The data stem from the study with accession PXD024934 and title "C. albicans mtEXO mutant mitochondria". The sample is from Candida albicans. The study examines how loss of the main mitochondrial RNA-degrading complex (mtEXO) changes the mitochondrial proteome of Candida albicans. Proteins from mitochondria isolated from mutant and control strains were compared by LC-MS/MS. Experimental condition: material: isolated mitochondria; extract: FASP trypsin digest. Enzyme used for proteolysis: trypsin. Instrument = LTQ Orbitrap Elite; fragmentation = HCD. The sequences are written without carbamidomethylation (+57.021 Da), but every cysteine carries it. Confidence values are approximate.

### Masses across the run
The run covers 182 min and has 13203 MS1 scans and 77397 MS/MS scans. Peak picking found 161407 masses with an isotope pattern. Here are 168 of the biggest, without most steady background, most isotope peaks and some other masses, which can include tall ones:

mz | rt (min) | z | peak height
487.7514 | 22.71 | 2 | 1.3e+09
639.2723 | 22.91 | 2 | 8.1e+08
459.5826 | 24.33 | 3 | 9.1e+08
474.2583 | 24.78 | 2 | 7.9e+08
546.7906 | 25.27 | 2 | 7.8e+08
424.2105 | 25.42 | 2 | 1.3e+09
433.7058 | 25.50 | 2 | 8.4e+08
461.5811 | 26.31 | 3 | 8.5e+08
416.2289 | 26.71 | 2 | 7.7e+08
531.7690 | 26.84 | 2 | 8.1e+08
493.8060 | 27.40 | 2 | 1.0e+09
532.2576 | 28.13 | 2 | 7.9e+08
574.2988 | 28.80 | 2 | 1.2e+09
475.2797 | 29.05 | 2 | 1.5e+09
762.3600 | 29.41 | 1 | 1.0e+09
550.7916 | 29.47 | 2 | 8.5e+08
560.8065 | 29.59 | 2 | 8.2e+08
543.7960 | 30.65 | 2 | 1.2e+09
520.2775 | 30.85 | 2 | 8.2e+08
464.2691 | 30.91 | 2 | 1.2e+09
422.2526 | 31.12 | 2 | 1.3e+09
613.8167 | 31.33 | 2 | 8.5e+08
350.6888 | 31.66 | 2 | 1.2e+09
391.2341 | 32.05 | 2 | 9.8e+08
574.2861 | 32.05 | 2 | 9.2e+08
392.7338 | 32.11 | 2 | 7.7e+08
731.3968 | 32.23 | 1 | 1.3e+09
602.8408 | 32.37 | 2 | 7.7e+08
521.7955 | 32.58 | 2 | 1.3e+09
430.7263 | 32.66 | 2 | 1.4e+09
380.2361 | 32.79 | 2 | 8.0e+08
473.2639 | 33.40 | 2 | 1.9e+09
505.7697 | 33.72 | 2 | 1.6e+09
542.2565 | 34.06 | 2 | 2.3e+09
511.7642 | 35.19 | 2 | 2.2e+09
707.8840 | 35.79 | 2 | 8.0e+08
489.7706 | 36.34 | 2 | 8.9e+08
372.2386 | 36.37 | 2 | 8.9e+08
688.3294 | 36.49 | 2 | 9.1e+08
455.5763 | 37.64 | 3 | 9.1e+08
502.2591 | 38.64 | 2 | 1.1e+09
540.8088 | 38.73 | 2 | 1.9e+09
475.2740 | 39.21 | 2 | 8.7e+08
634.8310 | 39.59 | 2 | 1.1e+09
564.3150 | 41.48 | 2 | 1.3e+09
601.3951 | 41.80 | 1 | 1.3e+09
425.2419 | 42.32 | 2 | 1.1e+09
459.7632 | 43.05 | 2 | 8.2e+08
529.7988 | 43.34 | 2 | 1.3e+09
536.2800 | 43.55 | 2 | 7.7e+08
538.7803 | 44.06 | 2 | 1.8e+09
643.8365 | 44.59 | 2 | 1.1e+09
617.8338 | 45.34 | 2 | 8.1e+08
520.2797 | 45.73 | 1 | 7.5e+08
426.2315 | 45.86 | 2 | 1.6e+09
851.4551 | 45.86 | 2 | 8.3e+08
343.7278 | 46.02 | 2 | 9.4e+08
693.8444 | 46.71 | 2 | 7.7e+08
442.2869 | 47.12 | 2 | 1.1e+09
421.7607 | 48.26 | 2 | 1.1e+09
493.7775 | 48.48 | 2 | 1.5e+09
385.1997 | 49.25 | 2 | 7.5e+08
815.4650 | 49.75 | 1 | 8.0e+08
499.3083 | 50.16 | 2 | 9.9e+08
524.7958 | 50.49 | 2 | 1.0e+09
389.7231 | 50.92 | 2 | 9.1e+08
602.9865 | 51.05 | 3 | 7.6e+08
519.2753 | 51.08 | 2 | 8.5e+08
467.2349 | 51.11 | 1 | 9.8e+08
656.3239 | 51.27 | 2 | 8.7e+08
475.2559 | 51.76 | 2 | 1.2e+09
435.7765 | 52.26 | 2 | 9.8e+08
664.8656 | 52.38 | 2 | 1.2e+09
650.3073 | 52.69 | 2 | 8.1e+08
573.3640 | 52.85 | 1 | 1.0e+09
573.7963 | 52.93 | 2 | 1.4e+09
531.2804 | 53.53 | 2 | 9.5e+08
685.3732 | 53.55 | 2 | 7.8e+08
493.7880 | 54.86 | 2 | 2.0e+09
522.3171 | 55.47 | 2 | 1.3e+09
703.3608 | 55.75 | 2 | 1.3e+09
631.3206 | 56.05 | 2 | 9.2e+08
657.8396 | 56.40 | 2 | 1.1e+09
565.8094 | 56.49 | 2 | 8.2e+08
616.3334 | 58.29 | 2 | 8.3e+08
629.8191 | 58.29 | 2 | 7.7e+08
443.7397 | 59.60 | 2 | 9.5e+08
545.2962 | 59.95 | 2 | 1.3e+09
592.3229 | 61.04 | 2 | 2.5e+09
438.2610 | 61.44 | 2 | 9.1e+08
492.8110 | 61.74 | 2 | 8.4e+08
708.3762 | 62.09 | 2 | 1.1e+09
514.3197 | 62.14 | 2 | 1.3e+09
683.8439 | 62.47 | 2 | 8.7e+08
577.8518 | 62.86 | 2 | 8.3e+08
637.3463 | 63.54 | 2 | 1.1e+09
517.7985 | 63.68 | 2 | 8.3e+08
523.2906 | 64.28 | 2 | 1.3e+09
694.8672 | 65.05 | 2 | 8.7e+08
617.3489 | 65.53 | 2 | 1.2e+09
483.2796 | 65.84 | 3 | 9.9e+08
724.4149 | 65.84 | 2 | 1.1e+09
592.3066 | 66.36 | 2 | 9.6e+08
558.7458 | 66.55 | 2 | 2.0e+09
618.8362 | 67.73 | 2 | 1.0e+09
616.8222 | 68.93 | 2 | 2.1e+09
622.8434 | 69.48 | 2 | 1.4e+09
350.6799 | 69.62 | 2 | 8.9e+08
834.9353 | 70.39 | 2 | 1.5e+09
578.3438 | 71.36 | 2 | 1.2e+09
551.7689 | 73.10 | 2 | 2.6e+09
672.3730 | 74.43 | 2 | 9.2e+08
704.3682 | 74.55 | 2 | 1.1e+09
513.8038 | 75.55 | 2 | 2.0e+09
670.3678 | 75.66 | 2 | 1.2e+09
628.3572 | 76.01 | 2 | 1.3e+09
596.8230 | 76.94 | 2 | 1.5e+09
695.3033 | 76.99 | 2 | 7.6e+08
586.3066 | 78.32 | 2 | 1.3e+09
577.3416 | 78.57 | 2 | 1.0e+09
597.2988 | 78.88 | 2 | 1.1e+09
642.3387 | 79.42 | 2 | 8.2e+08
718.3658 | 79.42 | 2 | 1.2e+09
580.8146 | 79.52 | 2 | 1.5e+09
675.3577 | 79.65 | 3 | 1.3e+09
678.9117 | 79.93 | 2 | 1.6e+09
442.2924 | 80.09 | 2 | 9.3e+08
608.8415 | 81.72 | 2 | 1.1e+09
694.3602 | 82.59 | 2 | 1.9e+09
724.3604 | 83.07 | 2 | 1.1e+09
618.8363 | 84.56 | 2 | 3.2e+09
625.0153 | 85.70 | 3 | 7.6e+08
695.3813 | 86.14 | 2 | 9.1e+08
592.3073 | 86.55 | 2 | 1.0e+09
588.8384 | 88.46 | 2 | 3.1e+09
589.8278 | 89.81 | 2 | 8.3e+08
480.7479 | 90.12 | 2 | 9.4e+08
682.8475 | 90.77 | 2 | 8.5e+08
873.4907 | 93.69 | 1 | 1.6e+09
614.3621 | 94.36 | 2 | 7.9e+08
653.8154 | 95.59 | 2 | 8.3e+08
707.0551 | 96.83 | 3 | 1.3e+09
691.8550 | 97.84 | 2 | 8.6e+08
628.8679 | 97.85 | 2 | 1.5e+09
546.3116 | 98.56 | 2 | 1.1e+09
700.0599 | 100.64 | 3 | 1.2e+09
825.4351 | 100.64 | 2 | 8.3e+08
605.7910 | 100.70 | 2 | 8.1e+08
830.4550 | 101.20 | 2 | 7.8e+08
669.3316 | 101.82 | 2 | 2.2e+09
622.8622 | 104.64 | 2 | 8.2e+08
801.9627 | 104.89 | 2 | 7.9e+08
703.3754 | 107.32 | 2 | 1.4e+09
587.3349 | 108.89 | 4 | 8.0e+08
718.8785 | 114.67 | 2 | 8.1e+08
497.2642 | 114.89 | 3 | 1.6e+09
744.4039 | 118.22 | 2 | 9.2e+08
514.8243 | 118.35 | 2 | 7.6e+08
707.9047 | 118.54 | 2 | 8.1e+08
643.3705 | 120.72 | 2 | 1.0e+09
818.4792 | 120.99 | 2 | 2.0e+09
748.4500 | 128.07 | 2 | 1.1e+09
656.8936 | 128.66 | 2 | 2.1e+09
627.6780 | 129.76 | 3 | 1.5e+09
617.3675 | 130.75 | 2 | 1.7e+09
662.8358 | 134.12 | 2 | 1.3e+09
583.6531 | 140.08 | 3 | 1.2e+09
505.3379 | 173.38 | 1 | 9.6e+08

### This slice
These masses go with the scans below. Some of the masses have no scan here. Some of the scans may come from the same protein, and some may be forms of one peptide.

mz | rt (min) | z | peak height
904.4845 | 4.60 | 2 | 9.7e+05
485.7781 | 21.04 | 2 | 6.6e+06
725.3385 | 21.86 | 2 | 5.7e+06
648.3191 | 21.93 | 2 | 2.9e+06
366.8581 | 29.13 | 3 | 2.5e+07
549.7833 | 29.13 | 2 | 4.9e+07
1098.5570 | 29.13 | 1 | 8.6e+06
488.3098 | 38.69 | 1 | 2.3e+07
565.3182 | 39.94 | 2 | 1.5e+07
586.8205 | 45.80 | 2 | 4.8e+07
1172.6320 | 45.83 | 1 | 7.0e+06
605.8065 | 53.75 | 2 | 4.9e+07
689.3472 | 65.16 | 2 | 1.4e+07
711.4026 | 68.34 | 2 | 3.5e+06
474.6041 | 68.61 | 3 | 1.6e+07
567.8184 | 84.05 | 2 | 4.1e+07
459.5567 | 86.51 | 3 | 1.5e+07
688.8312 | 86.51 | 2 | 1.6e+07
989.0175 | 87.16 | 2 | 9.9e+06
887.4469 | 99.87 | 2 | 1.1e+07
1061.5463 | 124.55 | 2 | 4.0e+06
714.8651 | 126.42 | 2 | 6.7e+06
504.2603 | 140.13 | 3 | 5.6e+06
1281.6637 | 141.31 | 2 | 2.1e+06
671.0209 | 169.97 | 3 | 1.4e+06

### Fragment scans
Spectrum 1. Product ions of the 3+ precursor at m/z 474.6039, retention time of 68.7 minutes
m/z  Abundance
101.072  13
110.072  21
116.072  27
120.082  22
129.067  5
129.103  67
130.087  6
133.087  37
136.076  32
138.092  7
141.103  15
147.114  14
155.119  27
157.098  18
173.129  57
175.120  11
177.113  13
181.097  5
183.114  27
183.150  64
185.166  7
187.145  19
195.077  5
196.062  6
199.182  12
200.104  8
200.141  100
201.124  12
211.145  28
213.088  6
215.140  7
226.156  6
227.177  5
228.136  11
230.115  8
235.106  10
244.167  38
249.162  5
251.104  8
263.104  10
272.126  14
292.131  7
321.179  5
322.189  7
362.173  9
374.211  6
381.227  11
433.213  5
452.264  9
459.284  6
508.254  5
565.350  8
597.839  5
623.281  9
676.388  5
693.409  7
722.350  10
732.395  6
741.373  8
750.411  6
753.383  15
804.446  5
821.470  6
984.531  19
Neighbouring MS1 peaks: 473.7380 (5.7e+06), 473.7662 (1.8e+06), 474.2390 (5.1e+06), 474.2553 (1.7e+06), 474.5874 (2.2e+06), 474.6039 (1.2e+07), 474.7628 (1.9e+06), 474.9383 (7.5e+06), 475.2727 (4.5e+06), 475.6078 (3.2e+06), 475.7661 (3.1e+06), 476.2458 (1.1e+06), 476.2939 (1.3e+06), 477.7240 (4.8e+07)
Putative peptide: NLPIYQQLAHPK (0.99)
Ions assigned: y1 = 147.11, y2 = 244.17, y3 = 381.23, y4 = 452.26, y5 = 565.35, y6 = 693.41, y7 = 821.47, y8 = 984.53, y10++ = 597.84, b2 = 228.14, y1-H2O = 129.10, y1-NH3 = 130.09, y2-H2O = 226.16, y6-NH3 = 676.39, y7-NH3 = 804.45, a2 = 200.14, int LAH = 322.19, int PIY = 374.21, Imm-Q = 101.07, Imm-H = 110.07, Imm-Y = 136.08

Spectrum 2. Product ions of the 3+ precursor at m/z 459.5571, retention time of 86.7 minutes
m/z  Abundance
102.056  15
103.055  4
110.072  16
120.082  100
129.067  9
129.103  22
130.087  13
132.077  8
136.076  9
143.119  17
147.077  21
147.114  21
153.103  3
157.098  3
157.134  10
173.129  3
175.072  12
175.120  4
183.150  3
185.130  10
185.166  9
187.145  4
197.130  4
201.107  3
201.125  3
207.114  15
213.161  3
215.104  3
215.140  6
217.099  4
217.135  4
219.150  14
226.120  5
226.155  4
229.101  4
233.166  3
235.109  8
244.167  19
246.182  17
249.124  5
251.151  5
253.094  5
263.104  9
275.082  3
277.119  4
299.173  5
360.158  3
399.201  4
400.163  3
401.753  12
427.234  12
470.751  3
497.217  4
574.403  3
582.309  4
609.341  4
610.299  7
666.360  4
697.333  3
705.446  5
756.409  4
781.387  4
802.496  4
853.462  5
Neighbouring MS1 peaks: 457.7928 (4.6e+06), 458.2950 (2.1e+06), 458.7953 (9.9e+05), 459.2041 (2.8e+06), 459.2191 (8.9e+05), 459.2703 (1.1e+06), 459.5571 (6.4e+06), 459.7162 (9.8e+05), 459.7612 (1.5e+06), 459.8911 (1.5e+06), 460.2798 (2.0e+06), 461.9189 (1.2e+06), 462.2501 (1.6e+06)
Putative peptide: SSFDSPFDHLPK (0.99)
Ions assigned: y1 = 147.11, y2 = 244.17, y5 = 609.34, y6 = 756.41, y7 = 853.46, y7++ = 427.23, y8++ = 470.75, b2 = 175.07, y1-H2O = 129.10, y1-NH3 = 130.09, y2-H2O = 226.16, a2 = 147.08, int SF-CO = 207.11, int SF-H2O = 217.10, int SF = 235.11, int HL = 251.15, int DH = 253.09, int FD = 263.10, int PFD = 360.16, int FDH = 400.16, int PFDH = 497.22, int PFDHL = 610.30, Imm-H = 110.07, Imm-F = 120.08

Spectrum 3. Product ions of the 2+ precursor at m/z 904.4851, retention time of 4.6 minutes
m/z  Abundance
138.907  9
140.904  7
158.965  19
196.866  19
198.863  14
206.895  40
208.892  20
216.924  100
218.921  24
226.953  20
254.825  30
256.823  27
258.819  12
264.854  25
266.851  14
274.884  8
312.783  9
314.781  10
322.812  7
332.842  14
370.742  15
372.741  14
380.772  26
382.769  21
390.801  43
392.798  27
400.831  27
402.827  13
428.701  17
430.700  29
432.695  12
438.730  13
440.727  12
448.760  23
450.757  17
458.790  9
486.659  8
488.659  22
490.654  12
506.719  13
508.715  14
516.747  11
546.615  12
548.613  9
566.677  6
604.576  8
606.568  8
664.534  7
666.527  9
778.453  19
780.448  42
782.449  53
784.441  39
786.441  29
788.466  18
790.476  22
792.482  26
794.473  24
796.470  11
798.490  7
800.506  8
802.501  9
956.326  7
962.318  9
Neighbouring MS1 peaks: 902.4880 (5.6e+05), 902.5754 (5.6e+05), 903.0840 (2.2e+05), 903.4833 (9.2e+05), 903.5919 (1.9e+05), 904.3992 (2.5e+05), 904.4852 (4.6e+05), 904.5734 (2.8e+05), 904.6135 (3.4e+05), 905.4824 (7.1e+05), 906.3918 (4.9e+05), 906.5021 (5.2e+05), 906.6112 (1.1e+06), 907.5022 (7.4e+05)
Putative peptide: ILLVN[Deamidated]NDECIIISYK (0.20); ILLVNN[Deamidated]DECIIISYK (0.20); something unlisted (0.60)
Ions assigned, assuming the first: -

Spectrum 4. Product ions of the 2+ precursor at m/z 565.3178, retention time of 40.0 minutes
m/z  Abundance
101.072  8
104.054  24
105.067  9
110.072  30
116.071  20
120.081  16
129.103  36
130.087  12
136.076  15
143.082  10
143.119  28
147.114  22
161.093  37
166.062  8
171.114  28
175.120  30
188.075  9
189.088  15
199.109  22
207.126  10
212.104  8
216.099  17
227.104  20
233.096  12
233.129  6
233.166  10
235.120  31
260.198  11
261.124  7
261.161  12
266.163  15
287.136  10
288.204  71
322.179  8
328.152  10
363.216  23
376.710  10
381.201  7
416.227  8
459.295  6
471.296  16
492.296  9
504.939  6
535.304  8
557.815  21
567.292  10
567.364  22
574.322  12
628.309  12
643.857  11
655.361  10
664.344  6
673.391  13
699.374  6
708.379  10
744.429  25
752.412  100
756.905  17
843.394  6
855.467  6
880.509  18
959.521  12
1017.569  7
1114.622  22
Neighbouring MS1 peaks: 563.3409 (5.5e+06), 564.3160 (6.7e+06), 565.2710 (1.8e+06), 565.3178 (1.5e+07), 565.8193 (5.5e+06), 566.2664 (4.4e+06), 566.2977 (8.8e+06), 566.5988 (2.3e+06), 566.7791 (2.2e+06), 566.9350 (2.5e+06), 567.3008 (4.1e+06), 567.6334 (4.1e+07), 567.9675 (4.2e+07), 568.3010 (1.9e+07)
Putative peptide: VASQAVDQALK (0.99)
Ions assigned: y1 = 147.11, y2 = 260.20, y4 = 459.30, y5 = 574.32, y6 = 673.39, y7 = 744.43, y9 = 959.52, b2 = 171.11, y1-H2O = 129.10, y1-NH3 = 130.09, y8-NH3 = 855.47, a2 = 143.12, Imm-Q = 101.07

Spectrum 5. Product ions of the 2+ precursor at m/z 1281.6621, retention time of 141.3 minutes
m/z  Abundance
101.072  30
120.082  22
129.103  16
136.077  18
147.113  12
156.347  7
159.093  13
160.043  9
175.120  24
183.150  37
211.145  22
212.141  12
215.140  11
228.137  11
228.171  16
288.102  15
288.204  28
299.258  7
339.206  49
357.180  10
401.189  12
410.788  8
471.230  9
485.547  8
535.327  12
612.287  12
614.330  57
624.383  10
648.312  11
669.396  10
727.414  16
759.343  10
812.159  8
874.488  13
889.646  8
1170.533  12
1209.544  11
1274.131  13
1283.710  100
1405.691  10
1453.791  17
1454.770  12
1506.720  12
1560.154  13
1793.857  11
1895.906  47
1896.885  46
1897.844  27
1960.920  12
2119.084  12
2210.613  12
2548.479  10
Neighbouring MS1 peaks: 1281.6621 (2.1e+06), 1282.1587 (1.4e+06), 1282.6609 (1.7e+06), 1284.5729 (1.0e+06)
Putative peptide: LTIPLQPYETNSQAMFIPNDLR via the M+1 peak (0.85); something unlisted (0.15)
Ions assigned: y1 = 175.12, y2 = 288.20, y5 = 614.33, y6 = 727.41, y7 = 874.49, y12 = 1405.69, y16 = 1895.91, b2 = 215.14, int PLQ = 339.21, Imm-Q = 101.07, Imm-F = 120.08, Imm-Y = 136.08

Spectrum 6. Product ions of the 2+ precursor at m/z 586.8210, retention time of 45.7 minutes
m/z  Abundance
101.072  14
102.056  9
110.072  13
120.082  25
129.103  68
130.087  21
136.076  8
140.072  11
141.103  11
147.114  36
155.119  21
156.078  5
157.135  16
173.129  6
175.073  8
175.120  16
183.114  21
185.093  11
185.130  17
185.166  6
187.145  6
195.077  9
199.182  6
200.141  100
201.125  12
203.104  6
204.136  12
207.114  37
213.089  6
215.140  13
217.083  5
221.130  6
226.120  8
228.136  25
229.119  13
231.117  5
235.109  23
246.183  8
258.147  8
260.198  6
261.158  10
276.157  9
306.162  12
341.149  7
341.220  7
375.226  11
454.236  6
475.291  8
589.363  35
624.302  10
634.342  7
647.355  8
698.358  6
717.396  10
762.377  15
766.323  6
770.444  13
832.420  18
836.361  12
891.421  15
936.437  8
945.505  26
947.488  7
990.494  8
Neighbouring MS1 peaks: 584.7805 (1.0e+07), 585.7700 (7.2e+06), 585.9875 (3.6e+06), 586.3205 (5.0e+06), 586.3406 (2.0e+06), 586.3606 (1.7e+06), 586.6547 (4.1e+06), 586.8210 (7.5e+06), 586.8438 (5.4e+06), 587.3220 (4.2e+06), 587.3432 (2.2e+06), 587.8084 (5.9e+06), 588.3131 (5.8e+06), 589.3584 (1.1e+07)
Putative peptide: NILDNQTQVK (0.99)
Ions assigned: y1 = 147.11, y2 = 246.18, y4 = 475.29, y6 = 717.40, y7 = 832.42, y8 = 945.51, b2 = 228.14, b3 = 341.22, b6 = 698.36, y1-H2O = 129.10, y1-NH3 = 130.09, a2 = 200.14, Imm-Q = 101.07

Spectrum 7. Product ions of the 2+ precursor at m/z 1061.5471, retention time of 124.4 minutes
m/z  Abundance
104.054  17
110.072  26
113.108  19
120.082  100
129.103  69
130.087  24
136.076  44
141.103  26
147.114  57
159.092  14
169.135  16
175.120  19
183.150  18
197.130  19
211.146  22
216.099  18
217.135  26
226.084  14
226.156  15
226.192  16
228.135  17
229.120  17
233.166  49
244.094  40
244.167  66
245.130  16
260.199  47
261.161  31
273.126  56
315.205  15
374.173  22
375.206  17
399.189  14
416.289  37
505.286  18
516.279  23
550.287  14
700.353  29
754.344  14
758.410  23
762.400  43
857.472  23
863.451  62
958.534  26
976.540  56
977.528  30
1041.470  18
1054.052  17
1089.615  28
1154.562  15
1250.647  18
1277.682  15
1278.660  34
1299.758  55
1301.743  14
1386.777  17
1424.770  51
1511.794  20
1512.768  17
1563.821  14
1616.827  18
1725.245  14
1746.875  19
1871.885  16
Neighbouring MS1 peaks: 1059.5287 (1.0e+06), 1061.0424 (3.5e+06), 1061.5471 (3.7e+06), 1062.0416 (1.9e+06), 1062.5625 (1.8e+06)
Putative peptide: FLNEDDSPLLLTGSSDGVIK via the M+2 peak (0.99)
Ions assigned: y1 = 147.11, y2 = 260.20, y4 = 416.29, y8 = 762.40, y9 = 863.45, y10 = 976.54, y11 = 1089.62, y13 = 1299.76, y14 = 1386.78, y16 = 1616.83, b2 = 261.16, b3 = 375.21, y1-H2O = 129.10, y1-NH3 = 130.09, y10-H2O = 958.53, a2 = 233.17, Imm-F = 120.08

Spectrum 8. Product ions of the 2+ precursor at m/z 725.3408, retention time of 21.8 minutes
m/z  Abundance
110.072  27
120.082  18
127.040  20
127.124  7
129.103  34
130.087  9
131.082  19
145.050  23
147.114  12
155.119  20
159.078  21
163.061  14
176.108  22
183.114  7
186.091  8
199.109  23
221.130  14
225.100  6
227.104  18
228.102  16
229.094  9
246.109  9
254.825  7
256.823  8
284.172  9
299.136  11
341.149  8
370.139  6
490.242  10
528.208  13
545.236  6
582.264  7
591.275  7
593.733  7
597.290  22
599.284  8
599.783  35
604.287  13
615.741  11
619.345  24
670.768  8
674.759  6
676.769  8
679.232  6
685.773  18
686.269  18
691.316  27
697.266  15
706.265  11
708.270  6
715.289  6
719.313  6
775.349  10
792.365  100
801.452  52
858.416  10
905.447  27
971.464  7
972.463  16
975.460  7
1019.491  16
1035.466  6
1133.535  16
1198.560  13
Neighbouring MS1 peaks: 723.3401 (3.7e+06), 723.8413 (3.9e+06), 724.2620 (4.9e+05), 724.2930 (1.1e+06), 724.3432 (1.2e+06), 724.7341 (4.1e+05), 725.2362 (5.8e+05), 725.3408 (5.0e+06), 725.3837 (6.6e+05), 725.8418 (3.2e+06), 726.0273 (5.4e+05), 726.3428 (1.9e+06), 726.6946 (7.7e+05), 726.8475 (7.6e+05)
Putative peptide: SASANNITSNSNNR (0.99)
Ions assigned: y4 = 490.24, y5 = 604.29, y6 = 691.32, y7 = 792.37, y8 = 905.45, y9 = 1019.49, y10 = 1133.54, b2 = 159.08, b3 = 246.11, b6 = 545.24, y7-NH3 = 775.35, b3-H2O = 228.10, b4-H2O = 299.14, b6-NH3 = 528.21, a2 = 131.08

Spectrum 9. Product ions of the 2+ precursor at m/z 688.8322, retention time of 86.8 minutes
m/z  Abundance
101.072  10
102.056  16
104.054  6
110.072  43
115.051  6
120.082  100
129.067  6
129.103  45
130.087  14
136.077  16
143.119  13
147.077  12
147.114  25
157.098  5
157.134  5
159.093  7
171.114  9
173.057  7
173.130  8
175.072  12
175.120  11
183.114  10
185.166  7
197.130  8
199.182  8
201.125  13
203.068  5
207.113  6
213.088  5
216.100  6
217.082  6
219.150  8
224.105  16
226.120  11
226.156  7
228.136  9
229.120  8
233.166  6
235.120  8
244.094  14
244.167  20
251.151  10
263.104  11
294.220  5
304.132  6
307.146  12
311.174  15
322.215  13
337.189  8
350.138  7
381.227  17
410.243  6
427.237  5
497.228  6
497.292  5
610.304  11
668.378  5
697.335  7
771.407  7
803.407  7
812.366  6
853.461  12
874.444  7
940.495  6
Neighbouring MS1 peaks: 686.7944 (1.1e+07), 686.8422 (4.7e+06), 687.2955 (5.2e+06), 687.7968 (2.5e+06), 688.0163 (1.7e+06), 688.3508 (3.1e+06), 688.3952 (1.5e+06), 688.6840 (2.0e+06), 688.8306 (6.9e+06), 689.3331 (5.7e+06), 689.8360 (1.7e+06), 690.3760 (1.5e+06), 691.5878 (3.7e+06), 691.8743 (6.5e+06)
Same neutral mass as scan 2, in a different charge state and at about the same time. Recurring here: scan 2's b2, y1, y2, y7 and y7++.
Putative peptide: SSFDSPFDHLPK (0.90)
Ions assigned: y1 = 147.11, y2 = 244.17, y7 = 853.46, y7++ = 427.24, y8 = 940.50, b2 = 175.07, y1-H2O = 129.10, y1-NH3 = 130.09, y2-H2O = 226.16, b3-H2O = 304.13, a2 = 147.08, int SFD = 350.14, int PFDHL = 610.30, Imm-H = 110.07, Imm-F = 120.08

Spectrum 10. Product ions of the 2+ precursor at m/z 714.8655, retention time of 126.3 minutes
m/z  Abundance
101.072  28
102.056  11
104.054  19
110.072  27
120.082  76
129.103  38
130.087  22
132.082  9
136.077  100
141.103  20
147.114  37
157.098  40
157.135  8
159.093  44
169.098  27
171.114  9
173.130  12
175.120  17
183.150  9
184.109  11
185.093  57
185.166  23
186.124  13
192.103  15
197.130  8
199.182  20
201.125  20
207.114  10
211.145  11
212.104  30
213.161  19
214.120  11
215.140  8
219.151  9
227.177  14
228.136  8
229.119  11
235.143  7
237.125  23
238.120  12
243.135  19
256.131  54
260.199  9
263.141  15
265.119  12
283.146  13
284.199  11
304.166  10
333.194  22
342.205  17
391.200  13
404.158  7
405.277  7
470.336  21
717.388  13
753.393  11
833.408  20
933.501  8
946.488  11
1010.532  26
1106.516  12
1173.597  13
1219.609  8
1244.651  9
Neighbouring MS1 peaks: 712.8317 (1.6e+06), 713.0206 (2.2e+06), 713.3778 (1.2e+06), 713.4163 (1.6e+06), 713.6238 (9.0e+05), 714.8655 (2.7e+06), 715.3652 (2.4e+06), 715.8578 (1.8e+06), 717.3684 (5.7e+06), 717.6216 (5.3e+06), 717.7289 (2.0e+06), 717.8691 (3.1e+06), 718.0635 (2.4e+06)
Putative peptide: SPAYGSIFSSVWK (0.99)
Ions assigned: y1 = 147.11, y2 = 333.19, y6 = 753.39, y9 = 1010.53, y10 = 1173.60, y11 = 1244.65, b2 = 185.09, b3 = 256.13, y1-H2O = 129.10, y1-NH3 = 130.09, b3-H2O = 238.12, a2 = 157.10, a3 = 228.14, int PA-CO = 141.10, int PA = 169.10, int SI-CO = 173.13, int SI = 201.13, Imm-F = 120.08, Imm-Y = 136.08, Imm-W = 159.09

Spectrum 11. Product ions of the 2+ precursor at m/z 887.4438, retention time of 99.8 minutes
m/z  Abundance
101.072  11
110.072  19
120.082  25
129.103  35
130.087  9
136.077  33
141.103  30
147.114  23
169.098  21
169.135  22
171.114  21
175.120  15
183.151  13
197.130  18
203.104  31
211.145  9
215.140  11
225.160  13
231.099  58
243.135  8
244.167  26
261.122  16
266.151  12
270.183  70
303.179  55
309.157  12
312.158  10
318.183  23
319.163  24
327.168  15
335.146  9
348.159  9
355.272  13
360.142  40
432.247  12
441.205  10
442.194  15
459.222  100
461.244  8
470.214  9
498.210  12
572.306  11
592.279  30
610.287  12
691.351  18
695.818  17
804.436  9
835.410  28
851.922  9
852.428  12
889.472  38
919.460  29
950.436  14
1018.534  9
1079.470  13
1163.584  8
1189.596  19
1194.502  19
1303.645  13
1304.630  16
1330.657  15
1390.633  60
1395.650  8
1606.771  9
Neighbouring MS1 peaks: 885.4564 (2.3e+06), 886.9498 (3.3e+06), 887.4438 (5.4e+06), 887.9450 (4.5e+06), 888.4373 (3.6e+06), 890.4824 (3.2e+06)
Putative peptide: APPIYATTSYVFNDSK (0.90)
Ions assigned: y1 = 147.11, y5 = 610.29, y12 = 1395.65, y15++ = 851.92, b2 = 169.10, b3 = 266.15, y1-H2O = 129.10, y1-NH3 = 130.09, y5-H2O = 592.28, y6-H2O = 691.35, a2 = 141.10, Imm-F = 120.08, Imm-Y = 136.08, y15++ M+1 = 852.43

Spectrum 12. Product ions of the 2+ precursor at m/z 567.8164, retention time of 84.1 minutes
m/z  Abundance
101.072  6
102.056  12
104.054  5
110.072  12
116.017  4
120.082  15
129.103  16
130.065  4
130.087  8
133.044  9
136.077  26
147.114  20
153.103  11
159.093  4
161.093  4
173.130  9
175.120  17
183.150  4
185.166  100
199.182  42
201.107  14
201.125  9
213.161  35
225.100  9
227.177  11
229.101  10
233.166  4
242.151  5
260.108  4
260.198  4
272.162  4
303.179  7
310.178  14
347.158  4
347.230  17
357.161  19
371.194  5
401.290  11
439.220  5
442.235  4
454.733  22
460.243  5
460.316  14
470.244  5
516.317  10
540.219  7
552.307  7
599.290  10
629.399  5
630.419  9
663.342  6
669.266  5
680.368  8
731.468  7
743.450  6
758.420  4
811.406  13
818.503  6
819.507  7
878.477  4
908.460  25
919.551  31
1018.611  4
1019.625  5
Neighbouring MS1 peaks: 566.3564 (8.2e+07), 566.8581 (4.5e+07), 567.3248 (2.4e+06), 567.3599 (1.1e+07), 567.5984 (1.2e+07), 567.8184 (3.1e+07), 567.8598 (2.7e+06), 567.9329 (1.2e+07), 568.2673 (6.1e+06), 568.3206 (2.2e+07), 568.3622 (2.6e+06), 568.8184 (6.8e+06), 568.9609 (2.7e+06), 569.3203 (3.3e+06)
Putative peptide: ILPMQLEYK (0.99)
Ions assigned: y1 = 147.11, y2 = 310.18, y3 = 439.22, y4 = 552.31, y5 = 680.37, y6 = 811.41, y7 = 908.46, y7++ = 454.73, b2 = 227.18, y1-H2O = 129.10, y1-NH3 = 130.09, y5-NH3 = 663.34, a2 = 199.18, int PMQ = 357.16, int QLE = 371.19, int LPMQ = 470.24, int PMQLE = 599.29, Imm-Q = 101.07, Imm-E = 102.06, Imm-M = 104.05, Imm-Y = 136.08
Probable second peptide in the scan: IVTSTGILSLK/2 at m/z 566.36, with b2 = 213.16, y2 = 260.20, y3 = 347.23, y4 = 460.32, y6 = 630.42, y7 = 731.47, y8 = 818.50, y9 = 919.55

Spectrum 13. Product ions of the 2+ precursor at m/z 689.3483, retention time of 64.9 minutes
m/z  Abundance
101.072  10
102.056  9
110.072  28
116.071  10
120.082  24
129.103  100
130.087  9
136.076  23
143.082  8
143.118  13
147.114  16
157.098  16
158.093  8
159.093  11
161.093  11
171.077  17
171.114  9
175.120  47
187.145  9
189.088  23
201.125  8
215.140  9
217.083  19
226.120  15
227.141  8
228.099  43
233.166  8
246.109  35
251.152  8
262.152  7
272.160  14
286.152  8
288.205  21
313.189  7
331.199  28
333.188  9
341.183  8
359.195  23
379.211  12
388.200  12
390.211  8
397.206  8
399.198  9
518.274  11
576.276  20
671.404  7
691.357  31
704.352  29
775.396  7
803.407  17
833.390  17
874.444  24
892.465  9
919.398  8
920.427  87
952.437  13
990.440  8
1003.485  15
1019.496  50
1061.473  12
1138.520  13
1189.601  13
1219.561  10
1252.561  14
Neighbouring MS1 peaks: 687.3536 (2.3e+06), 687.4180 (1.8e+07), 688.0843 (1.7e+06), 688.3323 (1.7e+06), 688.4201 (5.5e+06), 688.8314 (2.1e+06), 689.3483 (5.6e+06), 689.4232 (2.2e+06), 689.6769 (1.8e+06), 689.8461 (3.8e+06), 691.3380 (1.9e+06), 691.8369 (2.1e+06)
Putative peptide: STGLVSEWQQSR (0.99)
Ions assigned: y1 = 175.12, y2 = 262.15, y3 = 390.21, y4 = 518.27, y5 = 704.35, y6 = 833.39, y7 = 920.43, y8 = 1019.50, y10 = 1189.60, b2 = 189.09, b3 = 246.11, b4 = 359.20, y1-NH3 = 158.09, b2-H2O = 171.08, b3-H2O = 228.10, b4-H2O = 341.18, a2 = 161.09, a4 = 331.20, int TGL = 272.16, Imm-Q = 101.07, Imm-E = 102.06, Imm-W = 159.09

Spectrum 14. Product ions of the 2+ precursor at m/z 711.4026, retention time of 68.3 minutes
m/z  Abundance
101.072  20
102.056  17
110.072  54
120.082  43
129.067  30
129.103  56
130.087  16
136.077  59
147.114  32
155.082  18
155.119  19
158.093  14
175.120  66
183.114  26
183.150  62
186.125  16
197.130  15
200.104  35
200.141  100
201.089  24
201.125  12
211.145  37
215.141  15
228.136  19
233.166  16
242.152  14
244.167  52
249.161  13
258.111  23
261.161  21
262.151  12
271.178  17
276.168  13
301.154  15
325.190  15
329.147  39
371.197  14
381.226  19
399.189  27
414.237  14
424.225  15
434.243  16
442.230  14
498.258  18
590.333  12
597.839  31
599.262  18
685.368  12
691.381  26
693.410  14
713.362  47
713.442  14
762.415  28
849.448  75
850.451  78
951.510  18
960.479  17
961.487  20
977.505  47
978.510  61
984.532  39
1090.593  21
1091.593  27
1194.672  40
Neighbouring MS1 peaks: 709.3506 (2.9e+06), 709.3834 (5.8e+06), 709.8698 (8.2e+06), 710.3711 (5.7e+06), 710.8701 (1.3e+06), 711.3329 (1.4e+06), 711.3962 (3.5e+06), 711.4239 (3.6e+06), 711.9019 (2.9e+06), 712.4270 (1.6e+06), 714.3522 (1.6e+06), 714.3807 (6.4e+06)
Same neutral mass as scan 1, in a different charge state and at about the same time. The peaks in common include that scan's b2, y1, y2, y3, y6, y8 and y10++.
Putative peptide: NLPIYQQLAHPK (0.99)
Ions assigned: y1 = 147.11, y2 = 244.17, y3 = 381.23, y6 = 693.41, y8 = 984.53, y10 = 1194.67, y10++ = 597.84, b2 = 228.14, b3 = 325.19, y1-H2O = 129.10, y1-NH3 = 130.09, a2 = 200.14, Imm-Q = 101.07, Imm-H = 110.07, Imm-Y = 136.08
Probable second peptide in the scan: AGAELQSATSAAVSR/2 at m/z 709.87, with b2 = 129.07, y1 = 175.12, b3 = 200.10, y2 = 262.15, b4 = 329.15, b5 = 442.23, y6 = 590.33, y7 = 691.38, y8 = 762.42, y9 = 849.45, y10 = 977.51, y11 = 1090.59

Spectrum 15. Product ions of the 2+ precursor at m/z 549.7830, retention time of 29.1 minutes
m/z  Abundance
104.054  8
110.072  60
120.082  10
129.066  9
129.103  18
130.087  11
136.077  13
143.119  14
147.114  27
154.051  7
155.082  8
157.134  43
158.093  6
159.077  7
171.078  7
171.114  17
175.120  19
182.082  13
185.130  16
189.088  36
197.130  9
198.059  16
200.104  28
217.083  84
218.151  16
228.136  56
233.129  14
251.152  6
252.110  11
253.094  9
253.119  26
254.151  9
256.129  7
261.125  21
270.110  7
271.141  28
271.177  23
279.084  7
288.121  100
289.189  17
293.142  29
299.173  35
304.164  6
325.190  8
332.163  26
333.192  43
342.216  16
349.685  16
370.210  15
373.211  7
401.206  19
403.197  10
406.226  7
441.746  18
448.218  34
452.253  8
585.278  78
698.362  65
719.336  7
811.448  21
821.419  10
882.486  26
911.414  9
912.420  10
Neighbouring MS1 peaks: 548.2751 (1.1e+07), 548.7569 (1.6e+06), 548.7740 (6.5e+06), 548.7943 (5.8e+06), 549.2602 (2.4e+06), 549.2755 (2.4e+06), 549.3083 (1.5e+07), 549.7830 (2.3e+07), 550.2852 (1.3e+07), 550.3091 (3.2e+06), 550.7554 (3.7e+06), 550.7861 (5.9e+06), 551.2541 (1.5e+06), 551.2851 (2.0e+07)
Putative peptide: SEALLHDTGR (0.99)
Ions assigned: y1 = 175.12, y3 = 333.19, y4 = 448.22, y5 = 585.28, y5++ = 293.14, y6 = 698.36, y6++ = 349.69, y7 = 811.45, y7++ = 406.23, y8 = 882.49, y8++ = 441.75, b2 = 217.08, b3 = 288.12, b4 = 401.21, y1-NH3 = 158.09, b3-H2O = 270.11, a2 = 189.09, a4 = 373.21, int AL-CO = 157.13, int TG = 159.08, int AL = 185.13, int LH = 251.15, int HD = 253.09, Imm-H = 110.07

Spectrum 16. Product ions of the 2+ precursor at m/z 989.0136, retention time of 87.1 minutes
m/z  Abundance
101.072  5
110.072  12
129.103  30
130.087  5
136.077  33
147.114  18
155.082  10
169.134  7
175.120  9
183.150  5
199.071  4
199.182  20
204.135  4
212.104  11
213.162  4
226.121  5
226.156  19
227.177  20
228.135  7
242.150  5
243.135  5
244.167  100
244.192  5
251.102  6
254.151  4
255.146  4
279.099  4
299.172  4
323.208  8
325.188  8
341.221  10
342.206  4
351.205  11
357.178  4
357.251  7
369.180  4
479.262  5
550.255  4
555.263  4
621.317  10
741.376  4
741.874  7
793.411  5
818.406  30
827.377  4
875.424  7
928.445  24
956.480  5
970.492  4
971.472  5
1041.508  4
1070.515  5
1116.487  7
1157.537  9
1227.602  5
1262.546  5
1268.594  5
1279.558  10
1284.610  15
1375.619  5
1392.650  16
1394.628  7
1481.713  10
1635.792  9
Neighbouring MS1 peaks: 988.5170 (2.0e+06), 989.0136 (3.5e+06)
Putative peptide: ILNPGPVQSNYGSEYIPK via the M+1 peak (0.99)
Ions assigned: y1 = 147.11, y2 = 244.17, y3 = 357.25, y7 = 793.41, y8 = 956.48, y9 = 1070.52, y10 = 1157.54, y13 = 1481.71, y13++ = 741.38, y15 = 1635.79, y15++ = 818.41, y16++ = 875.42, b2 = 227.18, b3 = 341.22, y1-H2O = 129.10, y1-NH3 = 130.09, y2-H2O = 226.16, y11-NH3 = 1268.59, b3-H2O = 323.21, a2 = 199.18, int PG = 155.08, int NP = 212.10, int LN = 228.14, int GPV = 254.15, int LNP = 325.19, int PGPV = 351.21, int PGPVQ = 479.26, Imm-Q = 101.07, Imm-Y = 136.08, y13++ M+1 = 741.87

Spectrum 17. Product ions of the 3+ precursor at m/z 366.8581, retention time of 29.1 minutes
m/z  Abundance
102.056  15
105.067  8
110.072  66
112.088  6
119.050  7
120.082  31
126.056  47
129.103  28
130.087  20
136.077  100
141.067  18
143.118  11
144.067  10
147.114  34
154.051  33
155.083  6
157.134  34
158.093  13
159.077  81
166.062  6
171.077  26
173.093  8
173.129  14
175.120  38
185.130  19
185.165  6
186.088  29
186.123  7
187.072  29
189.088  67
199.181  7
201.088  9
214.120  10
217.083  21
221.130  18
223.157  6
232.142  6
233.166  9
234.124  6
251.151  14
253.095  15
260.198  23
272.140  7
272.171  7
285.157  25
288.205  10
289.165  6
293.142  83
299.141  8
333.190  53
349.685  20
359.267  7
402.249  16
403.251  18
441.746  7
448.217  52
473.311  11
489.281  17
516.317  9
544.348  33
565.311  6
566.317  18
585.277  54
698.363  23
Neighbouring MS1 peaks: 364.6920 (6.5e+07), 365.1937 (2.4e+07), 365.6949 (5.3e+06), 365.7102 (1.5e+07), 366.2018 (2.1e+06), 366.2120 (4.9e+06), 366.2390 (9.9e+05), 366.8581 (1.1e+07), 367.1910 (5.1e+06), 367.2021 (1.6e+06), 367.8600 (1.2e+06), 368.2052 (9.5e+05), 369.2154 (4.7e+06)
The same neutral mass as scan 15, in a different charge state and at about the same time. The peaks in common include that scan's y1, y3, y4, y5, y5++, y6, y6++ and y8++.
Putative peptide: SEALLHDTGR (0.99)
Ions assigned: y1 = 175.12, y2 = 232.14, y3 = 333.19, y4 = 448.22, y5 = 585.28, y5++ = 293.14, y6 = 698.36, y6++ = 349.69, y8++ = 441.75, b2 = 217.08, y1-NH3 = 158.09, a2 = 189.09, Imm-E = 102.06, Imm-H = 110.07, Imm-R-NH3 = 112.09

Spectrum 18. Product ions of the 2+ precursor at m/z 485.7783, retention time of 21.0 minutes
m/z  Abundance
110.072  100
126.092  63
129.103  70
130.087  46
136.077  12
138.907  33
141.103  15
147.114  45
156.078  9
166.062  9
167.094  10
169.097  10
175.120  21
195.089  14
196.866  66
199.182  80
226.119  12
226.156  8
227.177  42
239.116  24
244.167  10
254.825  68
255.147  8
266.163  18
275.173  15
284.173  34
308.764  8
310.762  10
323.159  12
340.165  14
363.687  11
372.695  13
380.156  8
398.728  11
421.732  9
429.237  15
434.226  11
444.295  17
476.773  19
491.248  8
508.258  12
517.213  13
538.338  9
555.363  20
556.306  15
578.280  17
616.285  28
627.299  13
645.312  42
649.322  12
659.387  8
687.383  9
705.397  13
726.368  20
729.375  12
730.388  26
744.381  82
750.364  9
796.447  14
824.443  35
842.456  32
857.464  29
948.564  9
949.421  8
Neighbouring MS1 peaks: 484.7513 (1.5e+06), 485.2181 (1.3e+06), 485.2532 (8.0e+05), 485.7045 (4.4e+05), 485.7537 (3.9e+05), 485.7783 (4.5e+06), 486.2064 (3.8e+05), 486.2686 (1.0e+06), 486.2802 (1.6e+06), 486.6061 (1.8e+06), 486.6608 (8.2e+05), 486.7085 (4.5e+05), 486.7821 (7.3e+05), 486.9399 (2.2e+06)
Putative peptide: KPSTPQSPK via the M+1 peak (0.50); something unlisted (0.50)
Ions assigned: y1 = 147.11, y2 = 244.17, y5 = 556.31, y7 = 744.38, y7++ = 372.70, b2 = 226.16, b7 = 726.37, b7++ = 363.69, y1-H2O = 129.10, y1-NH3 = 130.09

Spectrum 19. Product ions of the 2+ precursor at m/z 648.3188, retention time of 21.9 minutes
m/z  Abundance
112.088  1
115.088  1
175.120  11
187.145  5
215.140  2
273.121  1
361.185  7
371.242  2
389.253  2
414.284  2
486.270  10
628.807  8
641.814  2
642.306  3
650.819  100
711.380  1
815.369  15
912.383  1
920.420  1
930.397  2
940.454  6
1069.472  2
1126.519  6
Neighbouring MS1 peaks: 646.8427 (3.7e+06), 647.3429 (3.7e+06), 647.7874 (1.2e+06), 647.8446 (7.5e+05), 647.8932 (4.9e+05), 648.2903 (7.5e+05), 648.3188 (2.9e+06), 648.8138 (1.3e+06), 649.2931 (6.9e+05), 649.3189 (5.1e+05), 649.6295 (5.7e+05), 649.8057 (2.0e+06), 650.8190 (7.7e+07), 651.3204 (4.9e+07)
Putative peptide: ERQDEYVQTK (0.60); something unlisted (0.40)
Ions assigned: b7 = 920.42, Imm-R-NH3 = 112.09

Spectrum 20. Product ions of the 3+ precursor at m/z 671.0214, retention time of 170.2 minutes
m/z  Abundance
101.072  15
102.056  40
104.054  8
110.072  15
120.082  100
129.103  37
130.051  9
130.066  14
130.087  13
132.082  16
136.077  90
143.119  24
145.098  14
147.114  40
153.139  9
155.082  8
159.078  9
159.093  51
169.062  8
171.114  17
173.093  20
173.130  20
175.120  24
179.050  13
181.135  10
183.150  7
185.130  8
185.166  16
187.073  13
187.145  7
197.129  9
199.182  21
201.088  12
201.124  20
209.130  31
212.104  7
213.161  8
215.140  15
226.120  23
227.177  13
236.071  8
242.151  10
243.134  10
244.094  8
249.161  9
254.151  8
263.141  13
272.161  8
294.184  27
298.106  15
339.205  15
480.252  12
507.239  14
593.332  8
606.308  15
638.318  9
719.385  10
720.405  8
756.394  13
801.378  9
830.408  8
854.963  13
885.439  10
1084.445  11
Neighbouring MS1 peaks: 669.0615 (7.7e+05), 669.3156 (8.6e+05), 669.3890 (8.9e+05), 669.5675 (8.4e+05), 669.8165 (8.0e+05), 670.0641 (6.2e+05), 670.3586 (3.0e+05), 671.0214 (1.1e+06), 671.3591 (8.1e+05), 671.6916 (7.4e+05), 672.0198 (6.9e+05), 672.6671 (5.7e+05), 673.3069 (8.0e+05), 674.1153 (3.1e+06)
Putative peptide: VLPQLPSDYLEYLADFK (0.90)
Ions assigned: y1 = 147.11, y2 = 294.18, y4 = 480.25, y5 = 593.33, y6 = 756.39, y7 = 885.44, b2 = 213.16, y1-H2O = 129.10, y1-NH3 = 130.09, a2 = 185.17, int LPQ = 339.21, int PQLPSD = 638.32, Imm-Q = 101.07, Imm-E = 102.06, Imm-F = 120.08, Imm-Y = 136.08

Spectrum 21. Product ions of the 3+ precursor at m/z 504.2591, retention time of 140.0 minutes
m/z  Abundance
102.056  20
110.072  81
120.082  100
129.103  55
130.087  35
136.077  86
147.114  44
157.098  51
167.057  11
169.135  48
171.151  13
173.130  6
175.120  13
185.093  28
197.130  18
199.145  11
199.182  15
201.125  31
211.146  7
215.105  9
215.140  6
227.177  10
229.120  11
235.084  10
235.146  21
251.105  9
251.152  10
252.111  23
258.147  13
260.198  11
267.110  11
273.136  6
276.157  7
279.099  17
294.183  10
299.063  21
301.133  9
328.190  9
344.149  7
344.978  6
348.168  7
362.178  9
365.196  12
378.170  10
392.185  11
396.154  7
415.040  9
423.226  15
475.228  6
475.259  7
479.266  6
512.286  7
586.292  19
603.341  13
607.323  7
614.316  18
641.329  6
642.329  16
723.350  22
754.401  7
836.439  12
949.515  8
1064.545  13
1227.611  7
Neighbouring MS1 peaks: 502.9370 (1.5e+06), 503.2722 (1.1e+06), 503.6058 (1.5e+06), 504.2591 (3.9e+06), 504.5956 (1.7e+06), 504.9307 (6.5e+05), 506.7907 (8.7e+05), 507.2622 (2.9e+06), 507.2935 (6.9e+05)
Putative peptide: SPVYDLLHYFEK (0.99)
Ions assigned: y1 = 147.11, y2 = 276.16, y3 = 423.23, y4 = 586.29, y5 = 723.35, y5++ = 362.18, y6 = 836.44, y7 = 949.52, y7++ = 475.26, y8 = 1064.55, y9 = 1227.61, y9++ = 614.32, b2 = 185.09, y1-H2O = 129.10, y1-NH3 = 130.09, y2-H2O = 258.15, a2 = 157.10, int PV-CO = 169.14, int PV = 197.13, int LL-CO = 199.18, int DL-CO = 201.13, int LL = 227.18, int DL = 229.12, int YD-CO = 251.11, int LH = 251.15, int HY-CO = 273.14, int YD = 279.10, int HY = 301.13, int VYD = 378.17, int YDL = 392.19, int DLLH = 479.27, Imm-E = 102.06, Imm-H = 110.07, Imm-F = 120.08, Imm-Y = 136.08

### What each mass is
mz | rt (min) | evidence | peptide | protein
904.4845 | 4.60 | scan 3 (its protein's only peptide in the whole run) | ILLVN[Deamidated]NDECIIISYK (only a guess) | PAN3, if the peptide is right (rests on one peptide)
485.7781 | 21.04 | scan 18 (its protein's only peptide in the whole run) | KPSTPQSPK via the M+1 peak (only a guess) | ALG6, if the peptide is right (rests on one peptide)
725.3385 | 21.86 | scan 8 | SASANNITSNSNNR | KOG1
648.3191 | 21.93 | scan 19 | ERQDEYVQTK (uncertain) | RIM20, if the peptide is right
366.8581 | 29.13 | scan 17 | SEALLHDTGR | Thioesterase domain-containing protein (Q5AK57)
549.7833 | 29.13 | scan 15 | SEALLHDTGR | Thioesterase domain-containing protein (Q5AK57)
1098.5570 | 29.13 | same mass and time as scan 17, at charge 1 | SEALLHDTGR | Thioesterase domain-containing protein (Q5AK57)
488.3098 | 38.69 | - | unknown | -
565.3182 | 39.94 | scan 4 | VASQAVDQALK | RIM20
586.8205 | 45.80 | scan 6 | NILDNQTQVK | Thioesterase domain-containing protein (Q5AK57)
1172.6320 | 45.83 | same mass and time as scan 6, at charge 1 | NILDNQTQVK | Thioesterase domain-containing protein (Q5AK57)
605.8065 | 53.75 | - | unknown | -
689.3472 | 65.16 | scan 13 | STGLVSEWQQSR | KOG1
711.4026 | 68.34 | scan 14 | NLPIYQQLAHPK | Thioesterase domain-containing protein (Q5AK57)
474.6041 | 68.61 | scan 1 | NLPIYQQLAHPK | Thioesterase domain-containing protein (Q5AK57)
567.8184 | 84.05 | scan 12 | ILPMQLEYK | Thioesterase domain-containing protein (Q5AK57)
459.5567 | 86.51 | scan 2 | SSFDSPFDHLPK | Thioesterase domain-containing protein (Q5AK57)
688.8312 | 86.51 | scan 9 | SSFDSPFDHLPK | Thioesterase domain-containing protein (Q5AK57)
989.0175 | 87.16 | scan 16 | ILNPGPVQSNYGSEYIPK via the M+1 peak | KOG1
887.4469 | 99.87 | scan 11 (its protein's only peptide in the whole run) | APPIYATTSYVFNDSK | MET15 (rests on one peptide)
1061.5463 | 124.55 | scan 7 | FLNEDDSPLLLTGSSDGVIK via the M+2 peak | KOG1
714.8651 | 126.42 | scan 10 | SPAYGSIFSSVWK | KOG1
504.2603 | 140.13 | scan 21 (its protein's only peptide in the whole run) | SPVYDLLHYFEK | ALG6 (rests on one peptide)
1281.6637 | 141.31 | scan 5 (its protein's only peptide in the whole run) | LTIPLQPYETNSQAMFIPNDLR via the M+1 peak | PAN3 (rests on one peptide)
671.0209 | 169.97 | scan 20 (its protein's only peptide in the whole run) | VLPQLPSDYLEYLADFK | NPT1 (rests on one peptide)

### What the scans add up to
- Scans 1, 2, 6, 9, 12, 14, 15 and 17: 5 peptides of Thioesterase domain-containing protein (CAALFM_C504770WA, Q5AK57). These scans cover residues 23-34, 81-89, 92-103, 120-129 and 266-275 of its 291 residues.
- Scans 7, 8, 10, 13 and 16: 5 peptides of Ubiquitin-binding TORC1 subunit (KOG1, Q5A2C3). These scans cover residues 820-832, 928-941, 985-1002, 1141-1160 and 1205-1216 of its 1432 residues.